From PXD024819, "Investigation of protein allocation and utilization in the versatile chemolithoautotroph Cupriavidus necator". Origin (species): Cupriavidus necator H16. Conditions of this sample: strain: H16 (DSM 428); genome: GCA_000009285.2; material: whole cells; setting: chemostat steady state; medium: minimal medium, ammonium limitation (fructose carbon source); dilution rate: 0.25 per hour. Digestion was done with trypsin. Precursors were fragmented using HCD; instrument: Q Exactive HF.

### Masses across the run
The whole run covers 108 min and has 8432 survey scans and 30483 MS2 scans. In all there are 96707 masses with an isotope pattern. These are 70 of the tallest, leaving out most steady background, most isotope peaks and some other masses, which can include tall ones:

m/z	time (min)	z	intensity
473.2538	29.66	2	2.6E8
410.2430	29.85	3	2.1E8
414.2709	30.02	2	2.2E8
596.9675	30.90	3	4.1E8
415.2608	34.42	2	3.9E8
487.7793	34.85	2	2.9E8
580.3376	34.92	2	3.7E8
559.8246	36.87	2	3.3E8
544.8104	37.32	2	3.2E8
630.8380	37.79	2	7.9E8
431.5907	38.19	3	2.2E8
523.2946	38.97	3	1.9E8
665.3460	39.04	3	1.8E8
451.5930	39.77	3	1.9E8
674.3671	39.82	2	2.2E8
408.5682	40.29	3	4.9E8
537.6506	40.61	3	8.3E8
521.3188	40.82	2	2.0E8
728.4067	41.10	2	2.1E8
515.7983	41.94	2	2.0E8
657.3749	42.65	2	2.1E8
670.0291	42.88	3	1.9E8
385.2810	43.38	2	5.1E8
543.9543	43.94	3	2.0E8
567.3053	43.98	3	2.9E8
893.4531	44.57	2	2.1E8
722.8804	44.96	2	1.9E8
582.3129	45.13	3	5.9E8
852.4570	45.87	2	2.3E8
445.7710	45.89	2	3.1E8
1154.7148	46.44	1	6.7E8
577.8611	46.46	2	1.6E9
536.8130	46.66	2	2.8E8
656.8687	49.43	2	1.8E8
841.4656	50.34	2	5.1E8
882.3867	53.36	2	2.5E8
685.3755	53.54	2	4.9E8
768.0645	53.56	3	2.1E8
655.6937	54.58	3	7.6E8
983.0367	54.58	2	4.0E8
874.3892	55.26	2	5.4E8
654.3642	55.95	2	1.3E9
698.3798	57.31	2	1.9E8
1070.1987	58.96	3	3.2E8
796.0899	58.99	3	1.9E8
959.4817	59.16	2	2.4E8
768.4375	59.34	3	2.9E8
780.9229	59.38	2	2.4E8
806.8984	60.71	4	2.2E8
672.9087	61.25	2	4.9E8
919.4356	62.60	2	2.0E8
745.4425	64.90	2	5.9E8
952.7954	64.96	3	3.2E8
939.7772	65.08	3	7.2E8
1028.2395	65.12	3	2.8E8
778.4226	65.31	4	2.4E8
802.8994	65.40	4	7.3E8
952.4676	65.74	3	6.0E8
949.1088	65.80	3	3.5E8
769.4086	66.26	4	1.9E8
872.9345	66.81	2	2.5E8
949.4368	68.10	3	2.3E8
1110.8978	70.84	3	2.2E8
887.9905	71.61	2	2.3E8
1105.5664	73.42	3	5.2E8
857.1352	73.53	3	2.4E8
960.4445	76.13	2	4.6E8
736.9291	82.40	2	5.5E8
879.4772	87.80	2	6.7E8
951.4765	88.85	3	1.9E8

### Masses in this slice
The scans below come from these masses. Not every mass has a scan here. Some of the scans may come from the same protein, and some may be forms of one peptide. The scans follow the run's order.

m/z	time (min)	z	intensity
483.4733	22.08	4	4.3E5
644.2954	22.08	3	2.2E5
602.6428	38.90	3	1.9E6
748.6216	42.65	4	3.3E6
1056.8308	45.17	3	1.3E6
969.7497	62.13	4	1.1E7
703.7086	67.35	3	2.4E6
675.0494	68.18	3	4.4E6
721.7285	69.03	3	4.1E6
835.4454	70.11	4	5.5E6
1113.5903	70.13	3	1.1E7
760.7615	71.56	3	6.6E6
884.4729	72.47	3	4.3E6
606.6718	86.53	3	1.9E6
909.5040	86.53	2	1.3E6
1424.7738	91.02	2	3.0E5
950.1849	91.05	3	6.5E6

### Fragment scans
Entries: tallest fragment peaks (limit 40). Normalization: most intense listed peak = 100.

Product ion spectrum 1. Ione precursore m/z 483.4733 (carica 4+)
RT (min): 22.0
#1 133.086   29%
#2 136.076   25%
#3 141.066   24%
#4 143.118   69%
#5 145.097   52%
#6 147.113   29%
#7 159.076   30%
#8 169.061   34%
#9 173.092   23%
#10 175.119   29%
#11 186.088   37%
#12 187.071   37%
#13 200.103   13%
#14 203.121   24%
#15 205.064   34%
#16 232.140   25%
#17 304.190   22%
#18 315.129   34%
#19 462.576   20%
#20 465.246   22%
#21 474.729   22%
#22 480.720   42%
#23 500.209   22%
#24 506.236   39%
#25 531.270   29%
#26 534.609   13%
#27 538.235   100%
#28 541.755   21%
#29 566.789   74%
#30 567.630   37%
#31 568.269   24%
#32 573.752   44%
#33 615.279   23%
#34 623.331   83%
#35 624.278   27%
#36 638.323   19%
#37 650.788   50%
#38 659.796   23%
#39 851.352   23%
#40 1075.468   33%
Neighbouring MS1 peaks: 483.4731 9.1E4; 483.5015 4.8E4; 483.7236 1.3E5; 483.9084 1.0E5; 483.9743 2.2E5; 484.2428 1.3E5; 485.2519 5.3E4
First choice: GQDAAGIATAN(+0.98)GSTFHM(+15.99)HK
Probability correct: 0.98
Source protein: Amidophosphoribosyltransferase (purF, Q0K8I2)
Ions assigned: y1 (147.113), b2-NH3 (169.061), b2 (186.088), internal AAG (200.103), internal QDA (315.129), y8 2+ (480.720), b6 (500.209), y9-CH4SO 2+ (506.236), y9 2+ (538.235), y10-CH4SO 2+ (541.755), y4 (568.269), y10 2+ (573.752), y11-H2O 2+ (615.279), y11 2+ (624.278), y12-H2O 2+ (650.788), y12 2+ (659.796), y9 (1075.468)

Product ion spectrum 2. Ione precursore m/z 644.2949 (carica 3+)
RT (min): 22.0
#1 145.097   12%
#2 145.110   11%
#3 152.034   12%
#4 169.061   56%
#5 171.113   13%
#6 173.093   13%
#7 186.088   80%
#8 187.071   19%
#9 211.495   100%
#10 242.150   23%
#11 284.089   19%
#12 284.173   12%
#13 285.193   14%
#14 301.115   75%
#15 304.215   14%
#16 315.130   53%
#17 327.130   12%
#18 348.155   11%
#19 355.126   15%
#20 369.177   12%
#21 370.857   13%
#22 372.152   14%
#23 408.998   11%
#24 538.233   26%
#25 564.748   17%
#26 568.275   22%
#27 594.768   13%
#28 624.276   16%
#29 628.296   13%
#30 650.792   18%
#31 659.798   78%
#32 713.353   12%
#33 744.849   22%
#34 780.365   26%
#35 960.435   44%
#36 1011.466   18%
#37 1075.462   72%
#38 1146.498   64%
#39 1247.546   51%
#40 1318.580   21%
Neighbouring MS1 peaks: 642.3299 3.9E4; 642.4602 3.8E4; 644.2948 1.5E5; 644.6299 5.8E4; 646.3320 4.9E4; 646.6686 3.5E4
The same neutral mass as scan 1, in a different charge state and at about the same time. Recurring here: scan 1's b2, y4, y9, y9 2+, y11 2+ and y12 2+.
First choice: GQDAAGIATAN(+0.98)GSTFHM(+15.99)HK
Probability correct: 0.99
Source protein: Amidophosphoribosyltransferase (purF, Q0K8I2)
Ions assigned: internal AT-CO (145.097), b2-NH3 (169.061), internal GI (171.113), internal AT (173.093), b2 (186.088), internal DA (187.071), internal AGI (242.150), b3-NH3 (284.089), y2 (284.173), b3 (301.115), internal QDA (315.130), b4-NH3 (355.126), b4 (372.152), y9 2+ (538.233), y10-H2O 2+ (564.748), y4 (568.275), y11 2+ (624.276), y12-H2O 2+ (650.792), y12 2+ (659.798), y14 2+ (744.849), y15 2+ (780.365), y8 (960.435), y9-CH4SO (1011.466), y9 (1075.462), y10 (1146.498), y11 (1247.546), y12 (1318.580)

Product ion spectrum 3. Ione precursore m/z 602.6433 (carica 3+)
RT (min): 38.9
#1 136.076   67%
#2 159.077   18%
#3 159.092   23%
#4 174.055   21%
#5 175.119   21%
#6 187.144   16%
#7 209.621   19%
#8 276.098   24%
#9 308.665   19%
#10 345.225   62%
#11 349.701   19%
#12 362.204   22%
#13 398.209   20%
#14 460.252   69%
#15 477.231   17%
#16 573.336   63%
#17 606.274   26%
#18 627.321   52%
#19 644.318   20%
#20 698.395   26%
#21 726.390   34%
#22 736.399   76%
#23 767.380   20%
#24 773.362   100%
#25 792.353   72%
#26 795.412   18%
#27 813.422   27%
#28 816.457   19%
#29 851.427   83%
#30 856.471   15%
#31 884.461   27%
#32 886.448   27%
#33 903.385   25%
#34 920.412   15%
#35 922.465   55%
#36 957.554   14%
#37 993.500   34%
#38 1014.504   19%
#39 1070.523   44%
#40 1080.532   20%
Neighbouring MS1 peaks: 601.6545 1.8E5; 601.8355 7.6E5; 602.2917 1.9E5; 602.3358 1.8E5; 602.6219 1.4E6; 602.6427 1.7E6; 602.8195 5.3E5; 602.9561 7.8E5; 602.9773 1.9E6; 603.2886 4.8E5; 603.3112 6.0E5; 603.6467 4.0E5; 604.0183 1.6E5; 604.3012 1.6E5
First choice: IDRGANVSAADYIDLGR
Probability correct: 0.99
Source protein: Amidase (E6A55_07615, A0AAE6DG10)
Ions assigned: imm(Y) (136.076), internal SA (159.077), y1 (175.119), y3 (345.225), b8-H2O 2+ (398.209), y4 (460.252), y5 (573.336), b6 (627.321), a7 (698.395), b7 (726.390), y6 (736.399), b8-H2O (795.412), b8 (813.422), y7 (851.427), b9 (884.461), y8 (922.465), y9 (993.500), b11 (1070.523), y10 (1080.532)

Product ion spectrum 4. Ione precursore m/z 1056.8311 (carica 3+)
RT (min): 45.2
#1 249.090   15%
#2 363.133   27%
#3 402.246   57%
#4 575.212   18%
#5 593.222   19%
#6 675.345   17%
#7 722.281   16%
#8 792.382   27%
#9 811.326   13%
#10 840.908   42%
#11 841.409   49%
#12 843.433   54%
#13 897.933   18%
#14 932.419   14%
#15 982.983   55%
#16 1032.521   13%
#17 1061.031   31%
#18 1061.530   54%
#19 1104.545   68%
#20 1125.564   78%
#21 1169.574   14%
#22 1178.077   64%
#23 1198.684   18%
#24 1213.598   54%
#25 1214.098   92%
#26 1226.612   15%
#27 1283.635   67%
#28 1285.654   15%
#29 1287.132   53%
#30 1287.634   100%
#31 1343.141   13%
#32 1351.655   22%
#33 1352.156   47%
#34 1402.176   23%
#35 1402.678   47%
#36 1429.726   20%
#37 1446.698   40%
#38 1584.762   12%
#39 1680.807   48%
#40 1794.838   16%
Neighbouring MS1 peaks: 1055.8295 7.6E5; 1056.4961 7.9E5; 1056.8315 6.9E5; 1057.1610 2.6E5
First choice: TNM(+15.99)TEFAFSGVGINPHYGTPANPAGTDGVAR isolated at M+3
Probability correct: 0.99
Source protein: Amidase (E6A55_07615, A0AAE6DG10)
Ions assigned: internal M(+15.99)T (249.090), b3 (363.133), y4 (402.246), b5-H2O (575.212), b5 (593.222), y7 (675.345), b6-H2O (722.281), y16 2+ (792.382), b7 (811.326), y17 2+ (840.908), y17 2+ isotope (841.409), y9 (843.433), y18 2+ (897.933), y20 2+ (982.983), y21 2+ (1032.521), y22 2+ (1061.031), y22 2+ isotope (1061.530), y23 2+ (1104.545), y12 (1125.564), y24-NH3 2+ (1169.574), y24 2+ (1178.077), y25 2+ (1213.598), y25 2+ isotope (1214.098), y13 (1226.612), y14 (1283.635), y26 2+ (1287.132), y26 2+ isotope (1287.634), y27-NH3 2+ (1343.141), y27 2+ (1351.655), y27 2+ isotope (1352.156), y28 2+ (1402.176), y28 2+ isotope (1402.678), y15 (1446.698), y17 (1680.807), y18 (1794.838)

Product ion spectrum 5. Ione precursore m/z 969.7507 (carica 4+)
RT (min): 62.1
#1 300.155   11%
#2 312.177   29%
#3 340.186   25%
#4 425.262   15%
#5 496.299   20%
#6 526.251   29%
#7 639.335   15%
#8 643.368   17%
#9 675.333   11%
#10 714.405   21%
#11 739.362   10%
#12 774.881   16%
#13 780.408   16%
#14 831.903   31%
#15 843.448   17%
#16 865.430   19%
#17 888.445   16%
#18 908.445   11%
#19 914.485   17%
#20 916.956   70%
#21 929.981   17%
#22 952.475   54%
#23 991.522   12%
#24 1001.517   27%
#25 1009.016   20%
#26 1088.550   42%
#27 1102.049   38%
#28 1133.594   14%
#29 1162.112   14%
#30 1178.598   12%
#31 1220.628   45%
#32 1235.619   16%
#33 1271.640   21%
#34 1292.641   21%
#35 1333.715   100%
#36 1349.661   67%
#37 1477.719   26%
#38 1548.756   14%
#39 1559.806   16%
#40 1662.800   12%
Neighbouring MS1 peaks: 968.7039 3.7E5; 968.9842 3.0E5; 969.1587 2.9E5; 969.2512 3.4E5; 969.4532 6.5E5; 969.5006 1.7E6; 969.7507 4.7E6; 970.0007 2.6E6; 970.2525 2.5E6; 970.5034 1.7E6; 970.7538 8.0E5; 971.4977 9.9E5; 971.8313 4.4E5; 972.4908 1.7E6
First choice: LSAAGVQLEHVDLPELGELAGLNAQGGFSSAEAFAIHR isolated at M+1
Probability correct: 0.99
Source protein: Amidase (E6A55_07615, A0AAE6DG10)
Ions assigned: internal ELG (300.155), y2 (312.177), internal LPE (340.186), y3 (425.262), y4 (496.299), internal PELGE (526.251), internal PELGEL (639.335), y5 (643.368), y13 2+ (675.333), y6 (714.405), y14 2+ (739.362), y15 2+ (774.881), b15 2+ (780.408), y16 2+ (831.903), y7 (843.448), y17 2+ (888.445), y18-NH3 2+ (908.445), y8 (914.485), y18 2+ (916.956), b18 2+ (929.981), y19 2+ (952.475), y9 (1001.517), y20 2+ (1009.016), y10 (1088.550), y22 2+ (1102.049), b12 (1220.628), y11 (1235.619), y25 2+ (1271.640), y12 (1292.641), b13 (1333.715), y13 (1349.661), y14 (1477.719), y15 (1548.756), b15 (1559.806), y16 (1662.800)

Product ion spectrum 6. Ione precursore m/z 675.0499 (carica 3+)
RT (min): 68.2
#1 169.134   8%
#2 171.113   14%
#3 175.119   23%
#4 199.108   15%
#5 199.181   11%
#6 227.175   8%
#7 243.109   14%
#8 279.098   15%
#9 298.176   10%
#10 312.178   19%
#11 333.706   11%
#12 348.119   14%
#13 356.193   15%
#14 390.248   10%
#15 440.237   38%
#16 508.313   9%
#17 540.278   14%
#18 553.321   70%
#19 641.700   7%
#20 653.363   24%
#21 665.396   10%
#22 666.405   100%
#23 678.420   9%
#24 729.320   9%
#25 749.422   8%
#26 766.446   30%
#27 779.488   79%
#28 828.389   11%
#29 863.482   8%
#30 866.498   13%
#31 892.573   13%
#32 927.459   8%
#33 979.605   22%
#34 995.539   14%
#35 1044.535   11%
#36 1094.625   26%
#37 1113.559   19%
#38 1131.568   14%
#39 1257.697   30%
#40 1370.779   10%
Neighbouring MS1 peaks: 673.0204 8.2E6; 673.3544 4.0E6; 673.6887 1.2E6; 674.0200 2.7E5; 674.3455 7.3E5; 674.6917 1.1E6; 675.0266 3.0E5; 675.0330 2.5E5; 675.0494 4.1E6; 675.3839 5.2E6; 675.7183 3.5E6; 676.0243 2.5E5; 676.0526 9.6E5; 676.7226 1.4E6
First choice: TPVNQLIYDSLLLLQHR
Probability correct: 0.98
Source protein: Amidophosphoribosyltransferase (purF, Q0K8I2)
Ions assigned: a2 (171.113), y1 (175.119), b2 (199.108), internal LI-CO (199.181), internal LI (227.175), internal NQ (243.109), internal YD (279.098), b3 (298.176), y2 (312.178), y5 2+ (333.706), internal NQL (356.193), y6 2+ (390.248), y3 (440.237), b5 (540.278), y4 (553.321), b6 (653.363), internal PVNQLI (665.396), y5 (666.405), b7-NH3 (749.422), b7 (766.446), y6 (779.488), y14 2+ (863.482), y7 (892.573), y8 (979.605), b9 (1044.535), y9 (1094.625), b10-H2O (1113.559), b10 (1131.568), y10 (1257.697), y11 (1370.779)

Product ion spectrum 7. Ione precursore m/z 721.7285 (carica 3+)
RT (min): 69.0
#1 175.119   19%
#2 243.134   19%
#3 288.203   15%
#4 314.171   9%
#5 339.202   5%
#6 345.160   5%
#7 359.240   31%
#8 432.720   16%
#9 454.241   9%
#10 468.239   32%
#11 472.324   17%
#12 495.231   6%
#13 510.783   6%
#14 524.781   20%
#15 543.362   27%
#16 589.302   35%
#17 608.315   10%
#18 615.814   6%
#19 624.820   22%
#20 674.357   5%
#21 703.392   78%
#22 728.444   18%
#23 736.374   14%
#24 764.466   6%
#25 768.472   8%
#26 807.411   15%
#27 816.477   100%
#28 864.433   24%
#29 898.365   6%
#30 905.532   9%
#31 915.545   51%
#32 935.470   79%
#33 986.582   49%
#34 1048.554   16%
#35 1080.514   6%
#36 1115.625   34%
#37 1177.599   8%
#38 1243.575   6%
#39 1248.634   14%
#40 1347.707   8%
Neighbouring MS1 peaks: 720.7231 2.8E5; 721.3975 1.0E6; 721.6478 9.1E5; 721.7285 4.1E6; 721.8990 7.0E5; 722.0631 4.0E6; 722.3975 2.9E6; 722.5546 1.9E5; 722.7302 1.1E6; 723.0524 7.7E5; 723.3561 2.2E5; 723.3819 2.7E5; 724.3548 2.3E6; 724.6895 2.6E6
First choice: GATGHALGAAGALEAVIC(+57.02)ALALR
Probability correct: 0.99
Source protein: 3-Oxoacyl-[acyl-carrier-protein] synthase (fabB, Q0K0M2)
Ions assigned: y1 (175.119), internal LE (243.134), y2 (288.203), internal ALE (314.171), internal IC(+57.02)A (345.160), y3 (359.240), b11 2+ (432.720), b12 2+ (468.239), y4 (472.324), b6 (495.231), b13 2+ (524.781), y5 (543.362), b14 2+ (589.302), b7 (608.315), b15-H2O 2+ (615.814), b15 2+ (624.820), b16 2+ (674.357), y6 (703.392), b9 (736.374), b10 (807.411), y7 (816.477), b11 (864.433), y8 (915.545), b12 (935.470), y9 (986.582), b13 (1048.554), y10 (1115.625), b14 (1177.599), b15 (1248.634), b16 (1347.707)

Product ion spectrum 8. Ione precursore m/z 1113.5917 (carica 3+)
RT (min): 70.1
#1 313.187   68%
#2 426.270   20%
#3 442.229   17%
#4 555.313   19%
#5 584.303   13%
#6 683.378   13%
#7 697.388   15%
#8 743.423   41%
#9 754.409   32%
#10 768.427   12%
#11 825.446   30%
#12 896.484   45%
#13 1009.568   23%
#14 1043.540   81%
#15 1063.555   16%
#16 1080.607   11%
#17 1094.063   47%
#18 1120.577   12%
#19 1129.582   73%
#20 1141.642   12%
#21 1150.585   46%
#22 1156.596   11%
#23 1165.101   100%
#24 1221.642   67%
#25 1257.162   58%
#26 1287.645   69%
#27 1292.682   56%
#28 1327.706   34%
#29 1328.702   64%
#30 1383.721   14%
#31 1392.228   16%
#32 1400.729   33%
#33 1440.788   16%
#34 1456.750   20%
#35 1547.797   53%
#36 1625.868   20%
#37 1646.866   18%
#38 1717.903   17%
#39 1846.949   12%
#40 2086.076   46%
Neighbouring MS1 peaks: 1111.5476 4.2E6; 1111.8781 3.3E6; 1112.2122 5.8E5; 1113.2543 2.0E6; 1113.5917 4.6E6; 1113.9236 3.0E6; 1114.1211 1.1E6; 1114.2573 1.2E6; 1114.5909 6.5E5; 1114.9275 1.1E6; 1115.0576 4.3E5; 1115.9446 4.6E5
First choice: AQIIEQAAALAATPAAEAVFLHSTFEAAAQVAR isolated at M+1
Probability correct: 0.99
Source protein: Amidase (E6A55_07615, A0AAE6DG10)
Ions assigned: b3 (313.187), b4 (426.270), internal IEQA (442.229), b5 (555.313), b6 (683.378), b7 (754.409), b8 (825.446), b9 (896.484), b10 (1009.568), y20 2+ (1043.540), y10 (1063.555), b11 (1080.607), y21 2+ (1094.063), y22-H2O 2+ (1120.577), y22 2+ (1129.582), y11 (1150.585), y23-NH3 2+ (1156.596), y23 2+ (1165.101), y24 2+ (1221.642), y25 2+ (1257.162), y12 (1287.645), y26 2+ (1292.682), y28 2+ (1392.228), y13 (1400.729), y29 2+ (1456.750), y14 (1547.797), y15 (1646.866), y16 (1717.903), y17 (1846.949), y20 (2086.076)

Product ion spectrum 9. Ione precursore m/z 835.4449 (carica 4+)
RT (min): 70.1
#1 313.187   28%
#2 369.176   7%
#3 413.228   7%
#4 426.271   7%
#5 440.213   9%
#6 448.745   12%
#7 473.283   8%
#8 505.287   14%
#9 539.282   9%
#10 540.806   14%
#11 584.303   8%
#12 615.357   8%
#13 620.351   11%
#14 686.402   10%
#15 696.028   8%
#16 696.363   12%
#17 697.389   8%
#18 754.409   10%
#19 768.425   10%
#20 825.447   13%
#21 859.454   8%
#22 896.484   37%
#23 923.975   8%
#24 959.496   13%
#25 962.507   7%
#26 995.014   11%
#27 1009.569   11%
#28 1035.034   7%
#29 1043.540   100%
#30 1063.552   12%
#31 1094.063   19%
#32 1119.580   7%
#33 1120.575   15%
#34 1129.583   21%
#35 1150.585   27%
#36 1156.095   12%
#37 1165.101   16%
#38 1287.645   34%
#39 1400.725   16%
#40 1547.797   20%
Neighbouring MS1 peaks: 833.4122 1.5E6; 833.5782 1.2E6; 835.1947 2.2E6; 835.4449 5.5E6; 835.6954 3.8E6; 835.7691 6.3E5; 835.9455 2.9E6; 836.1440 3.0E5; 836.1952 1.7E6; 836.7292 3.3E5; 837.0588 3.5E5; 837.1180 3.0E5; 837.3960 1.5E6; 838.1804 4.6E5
First choice: AQIIEQAAALAATPAAEAVFLHSTFEAAAQVAR isolated at M+1
Probability correct: 0.99
Source protein: Amidase (E6A55_07615, A0AAE6DG10)
Ions assigned: b3 (313.187), internal PAAE (369.176), b4 (426.271), internal PAAEA (440.213), y4 (473.283), internal PAAEAV (539.282), y6 (615.357), y20 3+ (696.028), y20 3+ isotope (696.363), b7 (754.409), b8 (825.447), y16 2+ (859.454), b9 (896.484), y17 2+ (923.975), y18 2+ (959.496), y9 (962.507), y19 2+ (995.014), b10 (1009.569), y20-NH3 2+ (1035.034), y20 2+ (1043.540), y10 (1063.552), y21 2+ (1094.063), y22-H2O 2+ (1120.575), y22 2+ (1129.583), y11 (1150.585), y23-H2O 2+ (1156.095), y23 2+ (1165.101), y12 (1287.645), y13 (1400.725), y14 (1547.797)

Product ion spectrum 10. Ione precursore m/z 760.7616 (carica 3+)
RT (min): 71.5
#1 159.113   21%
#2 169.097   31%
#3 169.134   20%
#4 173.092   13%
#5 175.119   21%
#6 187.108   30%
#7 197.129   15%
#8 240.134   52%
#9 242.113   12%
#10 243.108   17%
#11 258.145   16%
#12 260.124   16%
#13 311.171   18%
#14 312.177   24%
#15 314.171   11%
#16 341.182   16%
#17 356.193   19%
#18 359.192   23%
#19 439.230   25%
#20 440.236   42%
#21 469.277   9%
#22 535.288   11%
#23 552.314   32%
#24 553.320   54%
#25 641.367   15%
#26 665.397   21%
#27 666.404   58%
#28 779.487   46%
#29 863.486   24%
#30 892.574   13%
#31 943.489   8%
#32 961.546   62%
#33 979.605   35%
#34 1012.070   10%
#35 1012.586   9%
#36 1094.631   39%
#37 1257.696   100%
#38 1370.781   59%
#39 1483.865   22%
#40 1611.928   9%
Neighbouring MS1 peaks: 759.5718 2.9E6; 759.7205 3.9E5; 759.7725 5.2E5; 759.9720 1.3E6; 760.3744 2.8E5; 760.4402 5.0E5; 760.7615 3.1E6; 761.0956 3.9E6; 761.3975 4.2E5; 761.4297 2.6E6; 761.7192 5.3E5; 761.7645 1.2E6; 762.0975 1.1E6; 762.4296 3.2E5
Compared with scan 6, the neutral mass is about 257.14 Da heavier. The peaks in common include that scan's y5, y6, y7, y8, y9, y10, y11 and y14 2+.
First choice: VSATPVNQLIYDSLLLLQHR
Probability correct: 0.99
Source protein: Amidophosphoribosyltransferase (purF, Q0K8I2)
Ions assigned: a2 (159.113), b2-H2O (169.097), internal PV-CO (169.134), internal AT (173.092), y1 (175.119), b2 (187.108), internal PV (197.129), b3-H2O (240.134), internal SAT-H2O (242.113), internal NQ (243.108), b3 (258.145), internal SAT (260.124), internal PVN (311.171), y2 (312.177), b4-H2O (341.182), internal NQL (356.193), b4 (359.192), internal PVNQ (439.230), y3 (440.236), internal NQLI (469.277), internal PVNQL (552.314), y4 (553.320), internal PVNQLI (665.397), y5 (666.404), y6 (779.487), y14 2+ (863.486), y7 (892.574), y16 2+ (961.546), y8 (979.605), y17 2+ (1012.070), y9 (1094.631), y10 (1257.696), y11 (1370.781), y12 (1483.865), y13 (1611.928)

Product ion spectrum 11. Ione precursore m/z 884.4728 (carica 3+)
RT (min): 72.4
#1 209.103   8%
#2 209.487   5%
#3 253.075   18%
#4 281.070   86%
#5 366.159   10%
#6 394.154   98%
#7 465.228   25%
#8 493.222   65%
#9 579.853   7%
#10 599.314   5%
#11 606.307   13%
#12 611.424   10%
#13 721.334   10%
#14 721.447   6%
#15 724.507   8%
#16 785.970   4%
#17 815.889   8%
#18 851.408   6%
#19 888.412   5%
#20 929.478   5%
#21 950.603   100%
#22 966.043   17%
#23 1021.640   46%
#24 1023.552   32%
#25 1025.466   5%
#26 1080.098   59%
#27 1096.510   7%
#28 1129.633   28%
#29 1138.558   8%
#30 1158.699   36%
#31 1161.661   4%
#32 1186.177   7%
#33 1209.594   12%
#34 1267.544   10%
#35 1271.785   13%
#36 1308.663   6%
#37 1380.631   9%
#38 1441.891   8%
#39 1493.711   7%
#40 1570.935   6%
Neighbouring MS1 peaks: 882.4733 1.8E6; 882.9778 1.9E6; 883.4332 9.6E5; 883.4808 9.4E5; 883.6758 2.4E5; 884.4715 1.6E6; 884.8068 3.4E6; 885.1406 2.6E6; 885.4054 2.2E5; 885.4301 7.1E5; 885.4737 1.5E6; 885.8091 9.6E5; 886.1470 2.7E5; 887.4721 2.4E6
First choice: C(+39.99)HLVLDC(+57.02)TVEGLLHAPELPLILR
Probability correct: 0.75
Other contenders: anything else (0.25)
Source protein: Peptidase M29 (H16_A2810, Q0K7Y3), if the peptide is right
Ions assigned: internal HA (209.103), a2 (253.075), b2 (281.070), a3 (366.159), b3 (394.154), a4 (465.228), b4 (493.222), y10 2+ (579.853), b5 (606.307), y5 (611.424), b6 (721.334), y13 2+ (721.447), y6 (724.507), y14 2+ (785.970), b14 2+ (815.889), b15 2+ (851.408), y8 (950.603), y17 2+ (966.043), y9 (1021.640), y18 2+ (1023.552), y19 2+ (1080.098), y20 2+ (1129.633), y10 (1158.699), y21 2+ (1186.177), b11 (1267.544), y11 (1271.785), b12 (1380.631), y13 (1441.891), b13 (1493.711), y14 (1570.935)

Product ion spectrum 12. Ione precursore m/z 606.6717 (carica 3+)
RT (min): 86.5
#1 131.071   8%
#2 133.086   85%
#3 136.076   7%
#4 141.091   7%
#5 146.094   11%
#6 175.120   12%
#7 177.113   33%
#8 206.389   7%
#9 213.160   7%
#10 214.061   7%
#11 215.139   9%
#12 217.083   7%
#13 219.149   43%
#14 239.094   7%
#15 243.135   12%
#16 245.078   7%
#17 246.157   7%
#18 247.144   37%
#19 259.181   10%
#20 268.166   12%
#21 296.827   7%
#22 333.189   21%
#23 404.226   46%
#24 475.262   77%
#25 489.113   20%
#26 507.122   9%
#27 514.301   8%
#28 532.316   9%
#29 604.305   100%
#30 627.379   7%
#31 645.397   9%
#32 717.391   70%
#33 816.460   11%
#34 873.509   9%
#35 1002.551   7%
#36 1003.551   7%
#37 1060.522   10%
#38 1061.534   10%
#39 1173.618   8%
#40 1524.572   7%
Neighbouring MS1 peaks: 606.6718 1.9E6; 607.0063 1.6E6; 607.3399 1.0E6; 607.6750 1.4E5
First choice: FVLATLLDEVLEAASAR
Probability correct: 0.99
Source protein: DNA repair exonuclease, SbcC (sbcC, Q0K4S7)
Ions assigned: y1 (175.120), internal VL (213.160), internal TL (215.139), internal DE-CO (217.083), a2 (219.149), internal LE (243.135), internal DE (245.078), y2 (246.157), b2 (247.144), y3 (333.189), y4 (404.226), y5 (475.262), b5-H2O (514.301), b5 (532.316), y6 (604.305), b6 (645.397), y7 (717.391), y8 (816.460), b8 (873.509), b9 (1002.551), b9 isotope (1003.551), y10 (1060.522), y10 isotope (1061.534), y11 (1173.618)

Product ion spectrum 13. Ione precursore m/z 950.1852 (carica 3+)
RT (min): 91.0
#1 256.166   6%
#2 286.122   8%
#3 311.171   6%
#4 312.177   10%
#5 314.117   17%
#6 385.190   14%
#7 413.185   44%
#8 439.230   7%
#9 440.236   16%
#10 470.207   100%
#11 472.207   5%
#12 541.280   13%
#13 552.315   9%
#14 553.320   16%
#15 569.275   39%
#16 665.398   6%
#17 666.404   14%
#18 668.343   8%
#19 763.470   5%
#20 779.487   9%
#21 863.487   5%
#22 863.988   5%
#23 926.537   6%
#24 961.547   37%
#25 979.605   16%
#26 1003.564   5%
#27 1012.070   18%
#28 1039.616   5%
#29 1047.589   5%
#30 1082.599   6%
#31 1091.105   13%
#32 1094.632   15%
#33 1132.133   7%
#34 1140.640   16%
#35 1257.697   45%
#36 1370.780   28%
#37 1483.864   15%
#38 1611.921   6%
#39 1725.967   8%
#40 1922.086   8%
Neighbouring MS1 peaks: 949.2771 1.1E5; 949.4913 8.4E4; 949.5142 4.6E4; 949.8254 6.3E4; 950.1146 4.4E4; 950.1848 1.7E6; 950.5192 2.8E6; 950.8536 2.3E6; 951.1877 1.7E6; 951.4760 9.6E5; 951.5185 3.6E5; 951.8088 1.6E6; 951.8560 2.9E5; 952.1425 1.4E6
Compared with scan 10, the neutral mass is about 568.27 Da heavier. The peaks in common include scan 10's y9, y10, y11, y12, y13, y14 2+, y16 2+ and y17 2+.
First choice: C(+39.99)GIVGVVSATPVNQLIYDSLLLLQHR
Probability correct: 0.70
Other contenders: anything else (0.30)
Source protein: Amidophosphoribosyltransferase (purF, Q0K8I2), if the peptide is right
Ions assigned: internal VGV (256.166), a3 (286.122), internal PVN (311.171), y2 (312.177), b3 (314.117), a4 (385.190), b4 (413.185), internal PVNQ (439.230), y3 (440.236), b5 (470.207), a6 (541.280), internal PVNQL (552.315), y4 (553.320), b6 (569.275), internal PVNQLI (665.398), y5 (666.404), b7 (668.343), y6 (779.487), y14 2+ (863.487), y14 2+ isotope (863.988), y16 2+ (961.547), y8 (979.605), y17-NH3 2+ (1003.564), y17 2+ (1012.070), y18 2+ (1047.589), y19-NH3 2+ (1082.599), y19 2+ (1091.105), y9 (1094.632), y20-NH3 2+ (1132.133), y20 2+ (1140.640), y10 (1257.697), y11 (1370.780), y12 (1483.864), y13 (1611.921), y14 (1725.967), y16 (1922.086)

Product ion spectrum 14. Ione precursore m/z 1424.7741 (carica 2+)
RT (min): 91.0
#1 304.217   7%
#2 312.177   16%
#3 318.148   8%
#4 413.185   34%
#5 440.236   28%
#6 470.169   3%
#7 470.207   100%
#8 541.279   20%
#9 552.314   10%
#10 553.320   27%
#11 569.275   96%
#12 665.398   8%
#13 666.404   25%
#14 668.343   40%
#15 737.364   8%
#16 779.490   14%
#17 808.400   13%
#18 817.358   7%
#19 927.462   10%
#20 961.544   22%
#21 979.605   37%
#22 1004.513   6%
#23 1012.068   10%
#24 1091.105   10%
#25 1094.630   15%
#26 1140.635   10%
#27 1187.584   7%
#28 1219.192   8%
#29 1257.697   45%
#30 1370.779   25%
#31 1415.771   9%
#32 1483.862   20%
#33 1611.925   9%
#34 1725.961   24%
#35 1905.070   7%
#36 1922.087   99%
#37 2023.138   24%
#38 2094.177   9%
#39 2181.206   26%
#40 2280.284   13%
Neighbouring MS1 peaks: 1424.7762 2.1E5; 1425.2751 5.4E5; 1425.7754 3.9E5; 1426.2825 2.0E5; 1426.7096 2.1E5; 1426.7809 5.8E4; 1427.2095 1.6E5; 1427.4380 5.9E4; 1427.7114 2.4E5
Relative to scan 10, this peptide measures about 568.27 Da heavier. Recurring here: that scan's y8, y9, y10, y11, y12, y13, y16 2+ and y17 2+. Moved by the same mass: scan 10's b4 to 927.462 (b10 here).
First choice: C(+39.99)GIVGVVSATPVNQLIYDSLLLLQHR
Probability correct: 0.70
Other contenders: anything else (0.30)
Source protein: Amidophosphoribosyltransferase (purF, Q0K8I2), if the peptide is right
Ions assigned: y2 (312.177), b4 (413.185), y3 (440.236), b5 (470.207), a6 (541.279), internal PVNQL (552.314), y4 (553.320), b6 (569.275), internal PVNQLI (665.398), y5 (666.404), b7 (668.343), b8-H2O (737.364), y6 (779.490), b9-H2O (808.400), b10 (927.462), y16 2+ (961.544), y8 (979.605), y17 2+ (1012.068), y19 2+ (1091.105), y9 (1094.630), y20 2+ (1140.635), y10 (1257.697), y11 (1370.779), precursor-H2O 2+ (1415.771), y12 (1483.862), y13 (1611.925), y14 (1725.961), y16-NH3 (1905.070), y16 (1922.087), y17 (2023.138), y18 (2094.177), y19 (2181.206), y20 (2280.284)

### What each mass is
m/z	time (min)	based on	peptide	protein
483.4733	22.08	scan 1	GQDAAGIATAN(+0.98)GSTFHM(+15.99)HK	purF
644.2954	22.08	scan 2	GQDAAGIATAN(+0.98)GSTFHM(+15.99)HK	purF
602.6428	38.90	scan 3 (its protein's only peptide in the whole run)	IDRGANVSAADYIDLGR	Amidase (A0AAE6DG10) (rests on one peptide)
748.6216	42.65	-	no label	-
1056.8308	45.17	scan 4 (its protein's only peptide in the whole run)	TNM(+15.99)TEFAFSGVGINPHYGTPANPAGTDGVAR isolated at M+3	Amidase (A0AAE6DG10) (rests on one peptide)
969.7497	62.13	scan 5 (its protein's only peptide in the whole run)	LSAAGVQLEHVDLPELGELAGLNAQGGFSSAEAFAIHR isolated at M+1	Amidase (A0AAE6DG10) (rests on one peptide)
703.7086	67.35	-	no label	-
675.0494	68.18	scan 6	TPVNQLIYDSLLLLQHR	purF
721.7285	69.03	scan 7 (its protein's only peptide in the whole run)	GATGHALGAAGALEAVIC(+57.02)ALALR	fabB (rests on one peptide)
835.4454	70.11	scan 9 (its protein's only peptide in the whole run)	AQIIEQAAALAATPAAEAVFLHSTFEAAAQVAR isolated at M+1	Amidase (A0AAE6DG10) (rests on one peptide)
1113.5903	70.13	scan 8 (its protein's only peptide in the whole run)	AQIIEQAAALAATPAAEAVFLHSTFEAAAQVAR isolated at M+1	Amidase (A0AAE6DG10) (rests on one peptide)
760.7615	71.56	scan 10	VSATPVNQLIYDSLLLLQHR	purF
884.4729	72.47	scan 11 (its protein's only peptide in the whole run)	C(+39.99)HLVLDC(+57.02)TVEGLLHAPELPLILR (uncertain)	Peptidase M29 (Q0K7Y3), if the peptide is right (rests on one peptide)
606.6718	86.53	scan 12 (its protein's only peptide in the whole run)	FVLATLLDEVLEAASAR	sbcC (rests on one peptide)
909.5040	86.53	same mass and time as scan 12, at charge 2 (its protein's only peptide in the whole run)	FVLATLLDEVLEAASAR	sbcC (rests on one peptide)
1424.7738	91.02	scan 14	C(+39.99)GIVGVVSATPVNQLIYDSLLLLQHR (uncertain)	purF, if the peptide is right
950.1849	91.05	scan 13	C(+39.99)GIVGVVSATPVNQLIYDSLLLLQHR (uncertain)	purF, if the peptide is right

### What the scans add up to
- Scans 1, 2, 6 and 10: 3 peptides of Amidophosphoribosyltransferase (purF, Q0K8I2). These scans cover residues 8-46 of its 509 residues. Scans 13 and 14 may belong here too.
- Scans 3, 4, 5, 8 and 9: 4 peptides of Amidase (E6A55_07615, A0AAE6DG10). These scans cover residues 23-55, 122-152, 276-313 and 331-347 of its 454 residues.